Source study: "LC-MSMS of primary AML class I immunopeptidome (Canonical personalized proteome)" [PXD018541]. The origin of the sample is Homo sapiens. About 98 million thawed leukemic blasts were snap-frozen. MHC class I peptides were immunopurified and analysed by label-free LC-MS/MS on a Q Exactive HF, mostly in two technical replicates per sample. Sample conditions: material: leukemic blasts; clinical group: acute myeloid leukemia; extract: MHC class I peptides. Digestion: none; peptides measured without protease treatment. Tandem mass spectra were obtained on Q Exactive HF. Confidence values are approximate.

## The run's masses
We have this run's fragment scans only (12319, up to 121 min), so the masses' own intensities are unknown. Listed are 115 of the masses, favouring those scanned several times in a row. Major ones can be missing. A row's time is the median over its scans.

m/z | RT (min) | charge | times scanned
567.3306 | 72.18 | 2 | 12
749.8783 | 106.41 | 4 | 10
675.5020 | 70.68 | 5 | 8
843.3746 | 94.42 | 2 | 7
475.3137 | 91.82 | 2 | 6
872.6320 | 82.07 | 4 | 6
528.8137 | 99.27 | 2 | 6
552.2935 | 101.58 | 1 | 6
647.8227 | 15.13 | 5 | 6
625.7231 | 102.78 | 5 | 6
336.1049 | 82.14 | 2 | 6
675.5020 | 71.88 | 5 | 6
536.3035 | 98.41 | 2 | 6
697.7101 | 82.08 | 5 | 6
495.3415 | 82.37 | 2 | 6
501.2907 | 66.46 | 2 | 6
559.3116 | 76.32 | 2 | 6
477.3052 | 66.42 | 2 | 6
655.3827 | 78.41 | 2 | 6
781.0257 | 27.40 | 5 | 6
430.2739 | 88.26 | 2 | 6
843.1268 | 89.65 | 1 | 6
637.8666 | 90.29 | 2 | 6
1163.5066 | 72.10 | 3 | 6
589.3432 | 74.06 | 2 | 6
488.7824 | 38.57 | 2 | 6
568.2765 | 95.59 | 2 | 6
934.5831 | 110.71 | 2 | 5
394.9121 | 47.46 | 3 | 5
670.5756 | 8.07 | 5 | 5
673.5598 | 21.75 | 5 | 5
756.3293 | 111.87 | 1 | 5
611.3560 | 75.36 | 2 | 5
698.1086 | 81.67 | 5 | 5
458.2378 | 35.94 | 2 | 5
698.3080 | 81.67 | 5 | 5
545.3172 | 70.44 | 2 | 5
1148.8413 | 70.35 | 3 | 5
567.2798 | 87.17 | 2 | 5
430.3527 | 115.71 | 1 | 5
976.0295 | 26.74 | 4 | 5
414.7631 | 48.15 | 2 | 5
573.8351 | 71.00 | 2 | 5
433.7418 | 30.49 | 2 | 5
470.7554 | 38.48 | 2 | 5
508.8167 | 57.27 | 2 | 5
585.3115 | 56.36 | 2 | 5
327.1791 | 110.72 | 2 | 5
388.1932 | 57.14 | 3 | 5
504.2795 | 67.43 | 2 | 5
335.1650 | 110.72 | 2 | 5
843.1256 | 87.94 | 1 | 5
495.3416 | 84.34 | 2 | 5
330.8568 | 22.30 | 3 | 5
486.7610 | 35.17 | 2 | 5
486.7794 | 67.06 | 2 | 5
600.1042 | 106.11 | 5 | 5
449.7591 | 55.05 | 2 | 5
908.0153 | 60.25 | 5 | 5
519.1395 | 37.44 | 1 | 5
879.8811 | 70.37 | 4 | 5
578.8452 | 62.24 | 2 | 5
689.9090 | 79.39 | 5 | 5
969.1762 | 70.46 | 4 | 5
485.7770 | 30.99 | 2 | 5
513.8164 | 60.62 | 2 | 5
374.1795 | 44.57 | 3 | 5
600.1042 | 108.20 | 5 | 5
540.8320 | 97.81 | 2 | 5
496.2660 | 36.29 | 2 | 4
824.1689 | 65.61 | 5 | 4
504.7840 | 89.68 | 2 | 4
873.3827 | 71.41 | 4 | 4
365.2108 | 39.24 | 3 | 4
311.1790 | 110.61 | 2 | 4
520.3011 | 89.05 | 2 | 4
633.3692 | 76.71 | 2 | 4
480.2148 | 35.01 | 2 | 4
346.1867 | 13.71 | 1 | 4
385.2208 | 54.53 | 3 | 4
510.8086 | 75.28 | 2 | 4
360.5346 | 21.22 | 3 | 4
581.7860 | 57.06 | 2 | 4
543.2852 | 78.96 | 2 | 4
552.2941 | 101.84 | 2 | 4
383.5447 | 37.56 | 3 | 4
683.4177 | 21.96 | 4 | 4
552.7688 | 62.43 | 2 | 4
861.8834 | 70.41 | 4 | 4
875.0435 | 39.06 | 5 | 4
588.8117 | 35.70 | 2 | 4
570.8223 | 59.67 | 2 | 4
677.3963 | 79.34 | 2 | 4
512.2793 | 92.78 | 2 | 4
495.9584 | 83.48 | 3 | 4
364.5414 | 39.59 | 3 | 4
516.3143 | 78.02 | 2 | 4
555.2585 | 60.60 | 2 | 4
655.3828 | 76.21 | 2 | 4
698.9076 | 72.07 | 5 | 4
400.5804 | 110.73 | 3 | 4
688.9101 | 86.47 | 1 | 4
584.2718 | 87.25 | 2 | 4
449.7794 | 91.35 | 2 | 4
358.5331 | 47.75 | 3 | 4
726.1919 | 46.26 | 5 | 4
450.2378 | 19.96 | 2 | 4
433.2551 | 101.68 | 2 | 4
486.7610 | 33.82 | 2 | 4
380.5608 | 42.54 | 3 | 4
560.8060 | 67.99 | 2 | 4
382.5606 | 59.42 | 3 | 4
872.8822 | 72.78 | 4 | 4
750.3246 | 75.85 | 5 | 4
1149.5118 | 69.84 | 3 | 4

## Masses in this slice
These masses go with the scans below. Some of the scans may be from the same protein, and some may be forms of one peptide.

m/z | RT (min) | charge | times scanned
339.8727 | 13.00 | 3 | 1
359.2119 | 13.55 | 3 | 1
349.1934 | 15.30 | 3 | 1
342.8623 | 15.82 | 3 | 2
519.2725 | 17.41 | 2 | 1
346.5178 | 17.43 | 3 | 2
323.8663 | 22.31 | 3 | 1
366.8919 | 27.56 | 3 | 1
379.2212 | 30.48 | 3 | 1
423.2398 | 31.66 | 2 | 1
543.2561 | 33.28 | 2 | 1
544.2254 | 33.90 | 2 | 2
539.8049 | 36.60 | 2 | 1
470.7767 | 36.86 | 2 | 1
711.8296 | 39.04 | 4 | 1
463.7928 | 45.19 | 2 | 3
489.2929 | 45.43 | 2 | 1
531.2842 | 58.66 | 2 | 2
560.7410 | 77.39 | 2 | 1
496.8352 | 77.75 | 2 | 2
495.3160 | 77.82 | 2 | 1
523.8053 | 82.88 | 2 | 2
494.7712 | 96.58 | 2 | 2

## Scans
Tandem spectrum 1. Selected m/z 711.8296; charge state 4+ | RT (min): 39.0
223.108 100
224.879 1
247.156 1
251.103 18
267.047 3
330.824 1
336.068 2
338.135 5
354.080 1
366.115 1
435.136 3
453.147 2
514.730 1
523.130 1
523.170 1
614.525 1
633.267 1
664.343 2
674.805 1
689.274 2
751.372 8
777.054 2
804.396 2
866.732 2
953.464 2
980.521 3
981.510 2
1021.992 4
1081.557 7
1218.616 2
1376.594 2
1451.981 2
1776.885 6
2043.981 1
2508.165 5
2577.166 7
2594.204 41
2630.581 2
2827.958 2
Matches: none found

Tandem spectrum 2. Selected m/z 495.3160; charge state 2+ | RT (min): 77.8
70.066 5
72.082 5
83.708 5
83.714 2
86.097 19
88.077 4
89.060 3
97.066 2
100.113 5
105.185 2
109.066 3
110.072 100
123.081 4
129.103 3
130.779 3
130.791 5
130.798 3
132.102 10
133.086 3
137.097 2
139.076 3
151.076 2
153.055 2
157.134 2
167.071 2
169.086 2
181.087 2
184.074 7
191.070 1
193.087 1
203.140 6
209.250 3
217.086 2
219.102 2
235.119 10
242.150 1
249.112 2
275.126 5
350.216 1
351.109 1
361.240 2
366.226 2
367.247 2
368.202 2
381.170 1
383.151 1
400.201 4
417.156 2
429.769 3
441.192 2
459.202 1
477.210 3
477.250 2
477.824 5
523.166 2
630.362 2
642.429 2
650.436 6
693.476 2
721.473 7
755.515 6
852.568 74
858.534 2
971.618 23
Matches:
- HPIRLGLAL (confident)
From: 14-3-3 protein eta (YWHAH, Q04917) (or a close relative)
Ion assignments: imm. P (70.07), imm. L/I (86.10), imm. H (110.07), y_1 (132.10), y_2 (203.14), b_2 (235.12), internal GLA (242.15), internal PIR (367.25), b_8^2+ (429.77), y_6 (642.43), internal PIRLGL (650.44), y_7 (755.52), y_8 (852.57), b_8 (858.53)

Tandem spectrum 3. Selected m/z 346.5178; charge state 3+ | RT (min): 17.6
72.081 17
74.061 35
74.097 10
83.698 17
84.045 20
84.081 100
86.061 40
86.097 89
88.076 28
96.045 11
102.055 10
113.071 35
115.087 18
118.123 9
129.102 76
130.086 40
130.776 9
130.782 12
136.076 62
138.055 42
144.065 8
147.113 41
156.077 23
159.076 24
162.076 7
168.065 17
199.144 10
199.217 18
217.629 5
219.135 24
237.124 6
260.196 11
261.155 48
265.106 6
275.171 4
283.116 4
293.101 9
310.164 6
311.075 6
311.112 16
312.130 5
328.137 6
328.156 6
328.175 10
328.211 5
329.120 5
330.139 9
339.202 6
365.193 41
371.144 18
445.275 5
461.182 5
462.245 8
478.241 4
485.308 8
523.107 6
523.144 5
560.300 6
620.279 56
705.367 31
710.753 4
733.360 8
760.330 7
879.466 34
Matches:
- GTYRDANIK (confident)
From: KH domain-containing RNA-binding protein QKI (QKI, Q96PU8)
Ion assignments: y_1^2+ (74.06), imm. K-NH3 (84.08), imm. L/I (86.10), y_1-H2O (129.10), y_1-NH3 (130.09), imm. Y (136.08), y_1 (147.11), b_2 (159.08), y_2 (260.20), y_4 (445.28), b_4 (478.24), y_5 (560.30), b_7-H2O (760.33), y_7 (879.47)

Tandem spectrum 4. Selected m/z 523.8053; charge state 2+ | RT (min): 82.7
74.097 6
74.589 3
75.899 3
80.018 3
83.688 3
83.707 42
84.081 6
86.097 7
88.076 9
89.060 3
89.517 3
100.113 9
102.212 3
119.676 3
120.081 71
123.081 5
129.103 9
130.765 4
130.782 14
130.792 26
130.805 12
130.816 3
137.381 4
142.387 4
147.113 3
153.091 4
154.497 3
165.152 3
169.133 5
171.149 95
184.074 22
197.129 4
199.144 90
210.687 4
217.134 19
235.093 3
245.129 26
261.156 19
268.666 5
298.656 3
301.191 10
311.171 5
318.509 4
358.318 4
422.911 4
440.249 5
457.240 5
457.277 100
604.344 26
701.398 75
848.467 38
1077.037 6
Matches:
- VVFPFPVNK (confident)
From: N-myc proto-oncogene protein (MYCN, P04198)
Ion assignments: imm. K-NH3 (84.08), imm. F (120.08), y_1-H2O (129.10), y_1 (147.11), internal PV-CO (169.13), a_2 (171.15), internal PV (197.13), b_2 (199.14), internal FP-CO (217.13), internal FP (245.13), y_2 (261.16), internal PVN (311.17), y_4-NH3 (440.25), y_4 (457.28), y_5 (604.34), y_6 (701.40), y_7 (848.47)

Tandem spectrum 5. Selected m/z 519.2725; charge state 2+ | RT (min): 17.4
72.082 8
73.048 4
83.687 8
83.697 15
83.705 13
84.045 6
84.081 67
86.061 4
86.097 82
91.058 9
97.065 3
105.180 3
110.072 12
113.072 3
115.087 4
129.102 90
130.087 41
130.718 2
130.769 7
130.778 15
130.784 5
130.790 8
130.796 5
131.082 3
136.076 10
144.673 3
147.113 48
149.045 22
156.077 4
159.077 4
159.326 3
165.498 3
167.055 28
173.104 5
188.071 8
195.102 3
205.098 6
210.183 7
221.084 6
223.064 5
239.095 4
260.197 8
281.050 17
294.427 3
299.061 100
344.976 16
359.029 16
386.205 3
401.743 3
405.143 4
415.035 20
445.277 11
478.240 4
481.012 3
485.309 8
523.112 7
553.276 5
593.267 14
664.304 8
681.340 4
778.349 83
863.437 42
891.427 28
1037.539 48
The same neutral mass as scan 3, at another charge and at about the same time. The peaks in common include scan 3's b_2, b_4, y_1, y_2 and y_4.
Matches:
- GTYRDANIK (confident)
From: KH domain-containing RNA-binding protein QKI (QKI, Q96PU8)
Ion assignments: imm. K-NH3 (84.08), imm. L/I (86.10), y_1-H2O (129.10), y_1-NH3 (130.09), a_2 (131.08), imm. Y (136.08), y_1 (147.11), b_2 (159.08), y_2 (260.20), y_4 (445.28), b_4 (478.24), b_5 (593.27), b_6 (664.30), b_7 (778.35), a_8 (863.44), b_8 (891.43), parent (1037.54)

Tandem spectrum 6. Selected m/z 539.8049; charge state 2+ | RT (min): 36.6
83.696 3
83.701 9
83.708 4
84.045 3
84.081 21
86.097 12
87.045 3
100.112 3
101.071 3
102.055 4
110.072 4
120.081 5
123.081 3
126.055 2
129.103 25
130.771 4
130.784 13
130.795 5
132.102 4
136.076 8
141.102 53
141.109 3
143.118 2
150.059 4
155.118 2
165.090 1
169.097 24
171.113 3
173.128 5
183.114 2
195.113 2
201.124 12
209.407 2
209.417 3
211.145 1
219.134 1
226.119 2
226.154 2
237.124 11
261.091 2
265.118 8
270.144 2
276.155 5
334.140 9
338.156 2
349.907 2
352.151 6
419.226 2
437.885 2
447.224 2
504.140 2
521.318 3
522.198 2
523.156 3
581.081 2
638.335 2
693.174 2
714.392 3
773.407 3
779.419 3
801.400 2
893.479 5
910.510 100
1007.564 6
Matches:
- APPVRPQNSL (fairly confident)
From: DENN domain-containing protein 4C (DENND4C, Q5VZ89)
Ion assignments: imm. Q-NH3 (84.05), imm. L/I (86.10), imm. Q (101.07), y_1 (132.10), a_2 (141.10), b_2 (169.10), internal PP (195.11), y_2-H2O (201.12), y_2 (219.13), internal PQ (226.12), b_5 (521.32), y_6 (714.39), y_8-NH3 (893.48), y_8 (910.51), y_9 (1007.56)

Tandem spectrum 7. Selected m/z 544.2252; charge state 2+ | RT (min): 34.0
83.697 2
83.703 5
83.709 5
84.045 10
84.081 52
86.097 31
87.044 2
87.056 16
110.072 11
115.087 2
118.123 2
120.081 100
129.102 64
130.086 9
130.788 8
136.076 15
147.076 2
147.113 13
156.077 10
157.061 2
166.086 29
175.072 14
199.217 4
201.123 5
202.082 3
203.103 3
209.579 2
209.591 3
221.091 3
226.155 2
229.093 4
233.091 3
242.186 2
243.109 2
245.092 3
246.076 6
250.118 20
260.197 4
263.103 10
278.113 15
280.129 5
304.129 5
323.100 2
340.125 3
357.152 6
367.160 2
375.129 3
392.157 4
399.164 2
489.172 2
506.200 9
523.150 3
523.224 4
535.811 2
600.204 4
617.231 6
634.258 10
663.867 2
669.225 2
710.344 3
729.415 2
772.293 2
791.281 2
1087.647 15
Matches:
- NYNNQSSNF (confident)
From: Heterogeneous nuclear ribonucleoprotein A1 (HNRNPA1, P09651) (or a close relative)
Ion assignments: imm. Q-NH3 (84.05), a_1 (87.06), imm. F (120.08), imm. Y (136.08), internal SS-CO (147.08), internal SS-H2O (157.06), y_1 (166.09), internal SS (175.07), internal SN (202.08), internal NN (229.09), internal NQ (243.11), a_2 (250.12), y_2-NH3 (263.10), b_2 (278.11), y_2 (280.13), internal NNQ (357.15), y_3 (367.16), b_3-NH3 (375.13), b_3 (392.16), b_4-NH3 (489.17), b_4 (506.20), b_5-NH3 (617.23), b_5 (634.26)

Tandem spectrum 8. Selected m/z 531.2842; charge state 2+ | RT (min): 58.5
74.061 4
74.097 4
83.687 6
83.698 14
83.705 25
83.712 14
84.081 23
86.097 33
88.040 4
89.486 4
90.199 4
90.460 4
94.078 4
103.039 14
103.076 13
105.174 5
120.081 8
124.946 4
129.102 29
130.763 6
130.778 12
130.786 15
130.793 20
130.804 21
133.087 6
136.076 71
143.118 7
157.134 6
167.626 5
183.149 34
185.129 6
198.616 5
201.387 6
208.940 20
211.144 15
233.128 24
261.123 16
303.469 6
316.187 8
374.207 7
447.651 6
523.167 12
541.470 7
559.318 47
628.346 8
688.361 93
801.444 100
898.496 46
Matches:
- YPLESRPSL (fairly confident)
- PYITNVLQN (doubtful)
The fragments do not clearly separate these candidates.
Ion assignments (best match): imm. L/I (86.10), imm. Y (136.08), internal PL-CO (183.15), internal PL (211.14), a_2 (233.13), b_2 (261.12), y_3 (316.19), b_3 (374.21), y_5 (559.32), y_6 (688.36), y_7 (801.44), y_8 (898.50)

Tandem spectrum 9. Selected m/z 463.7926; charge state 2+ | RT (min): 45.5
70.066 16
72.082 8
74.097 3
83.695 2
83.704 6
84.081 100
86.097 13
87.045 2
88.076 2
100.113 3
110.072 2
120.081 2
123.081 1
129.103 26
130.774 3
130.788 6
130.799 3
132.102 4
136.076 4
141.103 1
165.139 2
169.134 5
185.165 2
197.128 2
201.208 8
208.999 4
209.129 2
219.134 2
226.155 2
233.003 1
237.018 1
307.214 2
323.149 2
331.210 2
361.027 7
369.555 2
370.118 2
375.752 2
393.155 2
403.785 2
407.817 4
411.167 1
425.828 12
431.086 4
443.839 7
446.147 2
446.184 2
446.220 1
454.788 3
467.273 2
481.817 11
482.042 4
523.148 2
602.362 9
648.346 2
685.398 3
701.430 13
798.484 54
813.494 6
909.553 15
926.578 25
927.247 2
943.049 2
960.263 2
Matches:
- KPVNRISL (confident)
From: Protein mono-ADP-ribosyltransferase PARP4 (PARP4, Q9UKK3)
Ion assignments: imm. P (70.07), imm. V (72.08), imm. K-NH3 (84.08), imm. L/I (86.10), y_1 (132.10), b_2-NH3 (209.13), y_2 (219.13), b_2 (226.16), b_3-H2O (307.21), parent-H2O^2+ (454.79), internal PVNR (467.27), y_5 (602.36), y_6 (701.43), y_7 (798.48), parent (926.58)

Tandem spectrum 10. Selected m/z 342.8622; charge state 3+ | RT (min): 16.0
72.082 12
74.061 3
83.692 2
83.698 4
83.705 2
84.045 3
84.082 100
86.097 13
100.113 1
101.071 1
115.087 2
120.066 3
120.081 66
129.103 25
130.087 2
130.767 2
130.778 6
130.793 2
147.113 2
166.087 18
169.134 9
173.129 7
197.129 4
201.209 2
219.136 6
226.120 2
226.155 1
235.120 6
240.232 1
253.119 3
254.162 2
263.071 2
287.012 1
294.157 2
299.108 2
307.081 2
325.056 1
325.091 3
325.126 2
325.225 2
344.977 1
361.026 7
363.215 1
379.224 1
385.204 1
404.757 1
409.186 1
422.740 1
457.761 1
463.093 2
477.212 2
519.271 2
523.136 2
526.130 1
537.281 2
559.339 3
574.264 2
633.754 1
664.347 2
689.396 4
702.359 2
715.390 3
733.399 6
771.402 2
Matches:
- KPVKPHSSF (fairly confident)
From: Protein PRRC2C (PRRC2C, Q9Y520)
Ion assignments: imm. V (72.08), imm. K-NH3 (84.08), imm. F (120.08), y_1 (166.09), b_2 (226.16), y_2 (253.12), b_3 (325.23), internal KPH (363.22), b_7-NH3^2+ (379.22), internal PHSS (409.19), b_8-NH3^2+ (422.74), y_4 (477.21), internal PVKPH (559.34), y_5 (574.26), y_6 (702.36)

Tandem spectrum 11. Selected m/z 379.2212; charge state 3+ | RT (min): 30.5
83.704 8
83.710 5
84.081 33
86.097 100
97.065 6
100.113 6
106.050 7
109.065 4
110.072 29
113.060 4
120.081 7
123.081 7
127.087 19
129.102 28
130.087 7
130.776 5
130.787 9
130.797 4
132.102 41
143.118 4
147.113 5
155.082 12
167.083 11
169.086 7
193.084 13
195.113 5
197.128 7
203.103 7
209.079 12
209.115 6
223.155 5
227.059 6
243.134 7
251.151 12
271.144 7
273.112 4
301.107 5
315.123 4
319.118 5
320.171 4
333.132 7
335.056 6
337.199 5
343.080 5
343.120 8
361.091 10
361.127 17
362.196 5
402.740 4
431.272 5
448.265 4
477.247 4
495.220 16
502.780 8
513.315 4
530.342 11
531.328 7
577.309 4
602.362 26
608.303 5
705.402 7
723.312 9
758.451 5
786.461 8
Matches:
- RYKEKVAEL (confident)
From: Histone acetyltransferase KAT7 (KAT7, O95251)
Ion assignments: imm. K-NH3 (84.08), imm. L/I (86.10), y_1 (132.10), y_2-H2O (243.13), b_2 (320.17), b_6^2+ (402.74), b_3 (448.27), b_8^2+ (502.78), b_4 (577.31), b_5 (705.40), b_6-H2O (786.46)
Likely co-fragmented peptide: HLEDIVRQK (3+, m/z 379.88): y_1 (147.11), b_2 (251.15), y_3 (431.27), b_4 (495.22), y_4 (530.34), b_5 (608.30), y_6 (758.45)

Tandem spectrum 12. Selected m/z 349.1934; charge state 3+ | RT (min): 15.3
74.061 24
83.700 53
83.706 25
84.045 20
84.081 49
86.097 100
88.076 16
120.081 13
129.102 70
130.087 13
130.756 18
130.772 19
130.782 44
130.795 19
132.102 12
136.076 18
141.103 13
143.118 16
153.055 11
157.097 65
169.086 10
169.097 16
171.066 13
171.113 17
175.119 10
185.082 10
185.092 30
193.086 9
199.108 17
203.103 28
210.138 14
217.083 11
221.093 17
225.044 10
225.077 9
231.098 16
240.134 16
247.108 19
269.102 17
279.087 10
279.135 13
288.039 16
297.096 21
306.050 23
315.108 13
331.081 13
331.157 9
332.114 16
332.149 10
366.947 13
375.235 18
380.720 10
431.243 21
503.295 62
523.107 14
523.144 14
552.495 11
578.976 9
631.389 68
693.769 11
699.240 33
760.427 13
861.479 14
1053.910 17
Matches:
- SPTEKQRSL (confident)
From: Zinc finger protein 496 (ZNF496, Q96IT1)
Ion assignments: imm. T (74.06), imm. E-H2O (84.05), imm. K-NH3 (84.08), imm. L/I (86.10), y_1 (132.10), a_2 (157.10), b_2 (185.09), y_3 (375.24), y_6^2+ (380.72), y_7^2+ (431.24), y_4 (503.30), y_5 (631.39), y_6 (760.43), y_7 (861.48)

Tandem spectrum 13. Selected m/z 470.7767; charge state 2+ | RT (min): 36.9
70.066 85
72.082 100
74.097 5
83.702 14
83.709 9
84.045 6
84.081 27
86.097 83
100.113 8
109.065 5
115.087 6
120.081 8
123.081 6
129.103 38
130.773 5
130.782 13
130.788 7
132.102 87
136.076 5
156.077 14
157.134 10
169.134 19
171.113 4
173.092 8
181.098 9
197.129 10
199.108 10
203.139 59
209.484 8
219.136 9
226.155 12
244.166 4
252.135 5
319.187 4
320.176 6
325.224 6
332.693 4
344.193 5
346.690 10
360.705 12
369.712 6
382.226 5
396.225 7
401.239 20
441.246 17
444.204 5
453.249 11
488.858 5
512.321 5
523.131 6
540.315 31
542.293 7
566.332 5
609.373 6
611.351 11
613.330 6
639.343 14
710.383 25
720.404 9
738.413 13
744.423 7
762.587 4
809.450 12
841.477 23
Matches:
- VPKSGAPTAL (confident)
From: Dedicator of cytokinesis protein 8 (DOCK8, Q8NF50)
Ion assignments: imm. P (70.07), imm. V (72.08), imm. K-NH3 (84.08), imm. L/I (86.10), y_1 (132.10), a_2 (169.13), internal PT-CO (171.11), internal TA (173.09), internal PT-H2O (181.10), b_2 (197.13), internal PT (199.11), y_2 (203.14), internal PK (226.16), b_7^2+ (319.19), b_3 (325.22), internal KSGA (344.19), b_8-H2O^2+ (360.71), b_8^2+ (369.71), b_9-H2O^2+ (396.23), y_4 (401.24), internal PKSGA (441.25), a_6 (512.32), b_6 (540.32), b_8-H2O (720.40), b_8 (738.41), y_8 (744.42), b_9 (809.45), y_9 (841.48)

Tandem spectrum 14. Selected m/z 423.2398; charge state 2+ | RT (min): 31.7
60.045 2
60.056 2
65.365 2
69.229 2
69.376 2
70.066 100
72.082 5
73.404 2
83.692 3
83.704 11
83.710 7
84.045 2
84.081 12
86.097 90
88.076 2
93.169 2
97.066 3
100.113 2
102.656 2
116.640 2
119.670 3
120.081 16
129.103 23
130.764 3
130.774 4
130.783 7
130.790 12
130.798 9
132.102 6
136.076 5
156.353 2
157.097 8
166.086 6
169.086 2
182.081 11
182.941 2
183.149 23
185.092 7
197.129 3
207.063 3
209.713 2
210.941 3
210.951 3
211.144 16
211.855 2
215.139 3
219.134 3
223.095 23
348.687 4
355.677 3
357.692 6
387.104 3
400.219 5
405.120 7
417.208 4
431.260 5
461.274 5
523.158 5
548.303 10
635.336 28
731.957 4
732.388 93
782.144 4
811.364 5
Matches:
- LPSSKNSL (confident)
From: E3 ubiquitin-protein ligase RNF220 (RNF220, Q5VTB9)
Ion assignments: imm. S (60.05), imm. P (70.07), imm. K-NH3 (84.08), imm. L/I (86.10), y_1 (132.10), internal PS-CO (157.10), a_2 (183.15), internal PS (185.09), b_2 (211.14), y_2 (219.13), b_7-H2O^2+ (348.69), b_7^2+ (357.69), internal PSSK (400.22), internal SSKN (417.21), y_4 (461.27), y_5 (548.30), y_6 (635.34), y_7 (732.39)

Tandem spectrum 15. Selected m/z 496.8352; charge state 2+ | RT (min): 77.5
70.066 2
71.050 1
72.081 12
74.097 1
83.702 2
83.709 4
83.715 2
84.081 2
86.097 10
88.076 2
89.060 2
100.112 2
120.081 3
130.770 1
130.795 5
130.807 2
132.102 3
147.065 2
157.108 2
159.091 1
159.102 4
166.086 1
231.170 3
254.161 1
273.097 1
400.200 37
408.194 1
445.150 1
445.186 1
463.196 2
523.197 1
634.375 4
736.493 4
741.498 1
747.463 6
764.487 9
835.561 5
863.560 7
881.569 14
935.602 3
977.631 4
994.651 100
Matches:
- RPKLAPVVI (fairly confident)
From: Disks large homolog 5 (DLG5, Q8TDM6)
Ion assignments: imm. P (70.07), imm. V (72.08), imm. K-NH3 (84.08), imm. L/I (86.10), y_1 (132.10), y_2 (231.17), b_2 (254.16)

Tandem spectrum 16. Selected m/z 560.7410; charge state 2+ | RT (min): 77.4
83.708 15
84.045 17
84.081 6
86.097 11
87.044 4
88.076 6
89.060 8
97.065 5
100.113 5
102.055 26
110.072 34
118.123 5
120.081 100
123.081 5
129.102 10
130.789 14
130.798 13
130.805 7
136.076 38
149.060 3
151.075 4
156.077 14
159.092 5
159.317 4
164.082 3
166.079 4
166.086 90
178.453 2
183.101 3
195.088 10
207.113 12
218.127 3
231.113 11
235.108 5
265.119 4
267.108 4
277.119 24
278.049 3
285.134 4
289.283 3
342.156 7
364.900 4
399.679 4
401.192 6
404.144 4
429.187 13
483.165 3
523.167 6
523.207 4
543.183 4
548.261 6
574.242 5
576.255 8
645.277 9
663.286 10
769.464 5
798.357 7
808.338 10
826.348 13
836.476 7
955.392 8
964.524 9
Matches:
- AYGHFSYEF (confident)
From: Alpha-protein kinase 1 (ALPK1, Q96QP1)
Ion assignments: imm. E-H2O (84.05), imm. E (102.06), imm. H (110.07), imm. F (120.08), imm. Y (136.08), y_1 (166.09), internal GH (195.09), a_2 (207.11), b_2 (235.11), y_2-H2O (277.12), internal HF (285.13), internal GHF (342.16), a_4 (401.19), b_4 (429.19), a_5 (548.26), b_5 (576.26), b_6-H2O (645.28), b_6 (663.29), a_7 (798.36), b_7-H2O (808.34), b_7 (826.35), b_8 (955.39)

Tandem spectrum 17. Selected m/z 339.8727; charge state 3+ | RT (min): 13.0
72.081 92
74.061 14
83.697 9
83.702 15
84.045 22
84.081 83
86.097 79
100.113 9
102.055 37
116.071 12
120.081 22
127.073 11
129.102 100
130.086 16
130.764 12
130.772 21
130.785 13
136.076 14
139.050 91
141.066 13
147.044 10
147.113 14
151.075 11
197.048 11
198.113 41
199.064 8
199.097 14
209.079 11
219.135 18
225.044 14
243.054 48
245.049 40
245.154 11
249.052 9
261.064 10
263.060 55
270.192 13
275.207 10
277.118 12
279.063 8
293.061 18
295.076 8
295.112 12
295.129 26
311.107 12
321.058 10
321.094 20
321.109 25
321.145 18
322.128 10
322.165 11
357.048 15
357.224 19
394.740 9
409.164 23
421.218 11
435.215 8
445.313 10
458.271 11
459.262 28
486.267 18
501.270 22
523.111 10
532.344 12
Matches:
- RISESGIKK (fairly confident)
From: Exocyst complex component 4 (EXOC4, Q96A65)
Ion assignments: y_1^2+ (74.06), imm. E-H2O (84.05), imm. K-NH3 (84.08), imm. L/I (86.10), imm. E (102.06), y_1-H2O (129.10), y_1-NH3 (130.09), y_1 (147.11), b_2 (270.19), y_2 (275.21), b_3 (357.22), y_4 (445.31), a_4 (458.27), b_4 (486.27), y_5 (532.34)

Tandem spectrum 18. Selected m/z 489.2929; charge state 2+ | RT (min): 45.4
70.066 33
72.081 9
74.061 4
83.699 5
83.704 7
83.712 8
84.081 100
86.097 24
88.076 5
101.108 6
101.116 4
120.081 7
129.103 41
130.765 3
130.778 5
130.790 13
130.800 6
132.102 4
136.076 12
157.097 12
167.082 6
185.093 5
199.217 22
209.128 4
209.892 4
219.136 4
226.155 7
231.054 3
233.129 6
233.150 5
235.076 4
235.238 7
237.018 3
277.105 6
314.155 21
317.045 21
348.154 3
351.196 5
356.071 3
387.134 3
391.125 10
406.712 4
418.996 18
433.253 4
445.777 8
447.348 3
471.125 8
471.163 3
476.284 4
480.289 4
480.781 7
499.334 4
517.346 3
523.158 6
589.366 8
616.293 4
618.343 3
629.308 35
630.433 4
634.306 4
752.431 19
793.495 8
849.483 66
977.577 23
Matches:
- KPYIRTSL (confident)
From: Iron-responsive element-binding protein 2 (IREB2, P48200)
Ion assignments: imm. P (70.07), imm. T (74.06), imm. K-NH3 (84.08), imm. L/I (86.10), a_1 (101.11), y_1 (132.10), imm. Y (136.08), b_2-NH3 (209.13), y_2 (219.14), b_2 (226.16), y_4 (476.28), parent-H2O^2+ (480.29), parent-NH3^2+ (480.78), y_5 (589.37), y_6 (752.43), y_7 (849.48), parent (977.58)

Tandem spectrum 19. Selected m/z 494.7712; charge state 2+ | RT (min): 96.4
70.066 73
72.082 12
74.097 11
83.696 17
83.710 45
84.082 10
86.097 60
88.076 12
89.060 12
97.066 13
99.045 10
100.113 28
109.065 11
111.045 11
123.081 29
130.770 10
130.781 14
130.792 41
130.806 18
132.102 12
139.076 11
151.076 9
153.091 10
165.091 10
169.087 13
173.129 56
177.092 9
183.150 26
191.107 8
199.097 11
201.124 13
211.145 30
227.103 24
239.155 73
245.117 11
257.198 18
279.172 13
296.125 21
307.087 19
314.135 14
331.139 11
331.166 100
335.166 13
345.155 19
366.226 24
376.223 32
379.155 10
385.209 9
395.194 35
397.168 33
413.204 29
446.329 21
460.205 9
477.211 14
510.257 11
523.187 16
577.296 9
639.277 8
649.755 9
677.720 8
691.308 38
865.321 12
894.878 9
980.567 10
Matches:
- EPSVSIPFL (confident)
From: Centrosomal protein of 170 kDa (CEP170, Q5SW79)
Ion assignments: imm. P (70.07), imm. V (72.08), imm. L/I (86.10), y_1 (132.10), b_2 (227.10), y_2 (279.17), b_3-H2O (296.13), b_3 (314.14), y_3 (376.22), a_4 (385.21), b_4-H2O (395.19), b_4 (413.20)

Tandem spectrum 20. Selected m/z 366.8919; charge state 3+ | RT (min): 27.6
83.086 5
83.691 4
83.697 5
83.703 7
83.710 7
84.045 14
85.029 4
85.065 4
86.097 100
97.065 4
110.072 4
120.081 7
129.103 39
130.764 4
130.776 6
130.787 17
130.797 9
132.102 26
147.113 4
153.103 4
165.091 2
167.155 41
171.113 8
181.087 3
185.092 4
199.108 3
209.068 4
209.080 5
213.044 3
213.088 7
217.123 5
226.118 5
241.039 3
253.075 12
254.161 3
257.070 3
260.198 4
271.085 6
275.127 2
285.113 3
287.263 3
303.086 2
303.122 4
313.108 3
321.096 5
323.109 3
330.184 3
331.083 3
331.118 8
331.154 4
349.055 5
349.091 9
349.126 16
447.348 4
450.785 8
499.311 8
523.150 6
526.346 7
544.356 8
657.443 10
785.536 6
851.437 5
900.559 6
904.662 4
Matches:
- TPDKLRQKL (confident)
From: Volume-regulated anion channel subunit LRRC8C (LRRC8C, Q8TDW0)
Ion assignments: imm. Q-NH3 (84.05), imm. L/I (86.10), y_1 (132.10), a_2 (171.11), b_2 (199.11), y_2 (260.20), y_7^2+ (450.79), y_8^2+ (499.31), y_4-H2O (526.35), y_4 (544.36), y_5 (657.44), y_6 (785.54), y_7 (900.56)

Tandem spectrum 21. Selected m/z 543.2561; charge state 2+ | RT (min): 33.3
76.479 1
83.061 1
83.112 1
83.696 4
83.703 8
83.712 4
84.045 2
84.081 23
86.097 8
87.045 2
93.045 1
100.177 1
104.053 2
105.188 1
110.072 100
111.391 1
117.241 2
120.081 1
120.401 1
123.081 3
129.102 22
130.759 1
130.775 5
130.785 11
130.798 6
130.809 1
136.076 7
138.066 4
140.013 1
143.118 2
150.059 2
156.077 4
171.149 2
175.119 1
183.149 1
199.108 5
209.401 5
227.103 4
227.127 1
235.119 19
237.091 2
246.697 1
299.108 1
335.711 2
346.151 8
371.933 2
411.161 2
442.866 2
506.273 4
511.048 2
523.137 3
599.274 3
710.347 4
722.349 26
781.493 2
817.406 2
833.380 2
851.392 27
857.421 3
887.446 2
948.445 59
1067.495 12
Matches:
- HPESERISM (confident)
From: Spectrin beta chain, non-erythrocytic 1 (SPTBN1, Q01082)
Ion assignments: imm. E-H2O (84.05), imm. L/I (86.10), imm. M (104.05), imm. H (110.07), y_1 (150.06), internal PE-CO (199.11), internal PE (227.10), b_2 (235.12), y_2 (237.09), b_3-H2O (346.15), y_4 (506.27), internal PESER (599.27), y_6 (722.35), y_7-H2O (833.38), y_7 (851.39), y_8 (948.45)

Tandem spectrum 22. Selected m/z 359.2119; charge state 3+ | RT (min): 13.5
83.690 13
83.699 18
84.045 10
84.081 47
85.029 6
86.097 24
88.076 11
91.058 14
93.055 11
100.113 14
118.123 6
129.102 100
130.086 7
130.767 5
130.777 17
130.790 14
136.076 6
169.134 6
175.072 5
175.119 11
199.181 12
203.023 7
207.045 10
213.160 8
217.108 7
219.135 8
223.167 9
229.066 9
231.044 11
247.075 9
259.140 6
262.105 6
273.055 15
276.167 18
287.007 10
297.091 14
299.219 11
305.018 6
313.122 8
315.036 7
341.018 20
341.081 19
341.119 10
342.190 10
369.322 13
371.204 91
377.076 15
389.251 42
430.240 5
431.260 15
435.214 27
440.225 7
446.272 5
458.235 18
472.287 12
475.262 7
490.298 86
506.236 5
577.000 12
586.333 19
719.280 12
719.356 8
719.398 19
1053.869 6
Matches:
- RVDSKTLTR (confident)
From: BOS complex subunit NCLN (NCLN, Q969V3)
Ion assignments: imm. K-NH3 (84.08), imm. L/I (86.10), y_1 (175.12), y_2-NH3 (259.14), y_2 (276.17), b_3 (371.20), y_3 (389.25), a_4 (430.24), b_4-H2O (440.23), b_4 (458.24), y_4-H2O (472.29), y_4 (490.30), b_5 (586.33)

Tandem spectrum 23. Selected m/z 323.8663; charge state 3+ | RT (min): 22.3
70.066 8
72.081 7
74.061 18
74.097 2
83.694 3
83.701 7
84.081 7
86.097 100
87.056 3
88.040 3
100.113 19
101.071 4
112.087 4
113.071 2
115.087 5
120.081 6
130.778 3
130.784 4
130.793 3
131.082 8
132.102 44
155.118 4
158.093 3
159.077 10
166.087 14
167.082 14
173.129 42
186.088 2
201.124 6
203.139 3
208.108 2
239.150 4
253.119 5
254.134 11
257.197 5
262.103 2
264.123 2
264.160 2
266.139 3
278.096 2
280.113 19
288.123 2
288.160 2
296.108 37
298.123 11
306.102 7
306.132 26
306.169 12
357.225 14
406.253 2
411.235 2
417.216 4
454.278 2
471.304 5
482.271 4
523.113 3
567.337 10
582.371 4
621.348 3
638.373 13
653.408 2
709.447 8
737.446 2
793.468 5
Matches:
- TVRPKNAAL (confident)
From: N-myc proto-oncogene protein (MYCN, P04198)
Ion assignments: imm. P (70.07), imm. V (72.08), a_1 (74.06), imm. K-NH3 (84.08), imm. L/I (86.10), imm. N (87.06), imm. R-NH3 (112.09), y_1 (132.10), internal NA-CO (158.09), a_2 (173.13), internal NA (186.09), b_2 (201.12), y_2 (203.14), b_3 (357.23), b_8-NH3^2+ (411.24), b_4 (454.28), internal PKNAA (482.27), b_5 (582.37)

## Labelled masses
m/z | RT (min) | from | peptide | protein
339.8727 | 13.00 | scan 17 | RISESGIKK | EXOC4
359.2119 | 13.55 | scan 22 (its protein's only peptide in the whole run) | RVDSKTLTR | NCLN (rests on one peptide)
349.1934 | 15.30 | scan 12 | SPTEKQRSL | ZNF496
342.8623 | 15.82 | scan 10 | KPVKPHSSF | PRRC2C
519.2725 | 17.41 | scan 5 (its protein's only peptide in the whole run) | GTYRDANIK | QKI (rests on one peptide)
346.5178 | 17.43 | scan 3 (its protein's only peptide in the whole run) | GTYRDANIK | QKI (rests on one peptide)
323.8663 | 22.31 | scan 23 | TVRPKNAAL | MYCN
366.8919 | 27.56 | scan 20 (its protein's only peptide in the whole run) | TPDKLRQKL | LRRC8C (rests on one peptide)
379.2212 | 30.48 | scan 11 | RYKEKVAEL | KAT7
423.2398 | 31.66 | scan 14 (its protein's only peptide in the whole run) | LPSSKNSL | RNF220 (rests on one peptide)
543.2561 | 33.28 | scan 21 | HPESERISM | SPTBN1
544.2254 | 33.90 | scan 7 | NYNNQSSNF | HNRNPA1 (or a close relative)
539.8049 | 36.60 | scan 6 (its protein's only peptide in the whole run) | APPVRPQNSL | DENND4C (rests on one peptide)
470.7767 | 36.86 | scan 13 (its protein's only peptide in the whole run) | VPKSGAPTAL | DOCK8 (rests on one peptide)
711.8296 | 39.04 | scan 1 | unassigned | -
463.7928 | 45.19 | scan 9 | KPVNRISL | PARP4
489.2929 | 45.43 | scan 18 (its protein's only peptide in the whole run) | KPYIRTSL | IREB2 (rests on one peptide)
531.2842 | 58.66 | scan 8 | YPLESRPSL | -
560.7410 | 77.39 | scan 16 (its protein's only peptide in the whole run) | AYGHFSYEF | ALPK1 (rests on one peptide)
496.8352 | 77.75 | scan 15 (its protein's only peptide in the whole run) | RPKLAPVVI | DLG5 (rests on one peptide)
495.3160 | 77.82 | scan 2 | HPIRLGLAL | YWHAH (or a close relative)
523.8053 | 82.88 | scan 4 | VVFPFPVNK | MYCN
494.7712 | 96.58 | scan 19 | EPSVSIPFL | CEP170

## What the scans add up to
- Scans 4 and 23: 2 peptides of N-myc proto-oncogene protein (MYCN, P04198). These scans cover residues 191-199 and 300-308 of its 464 residues.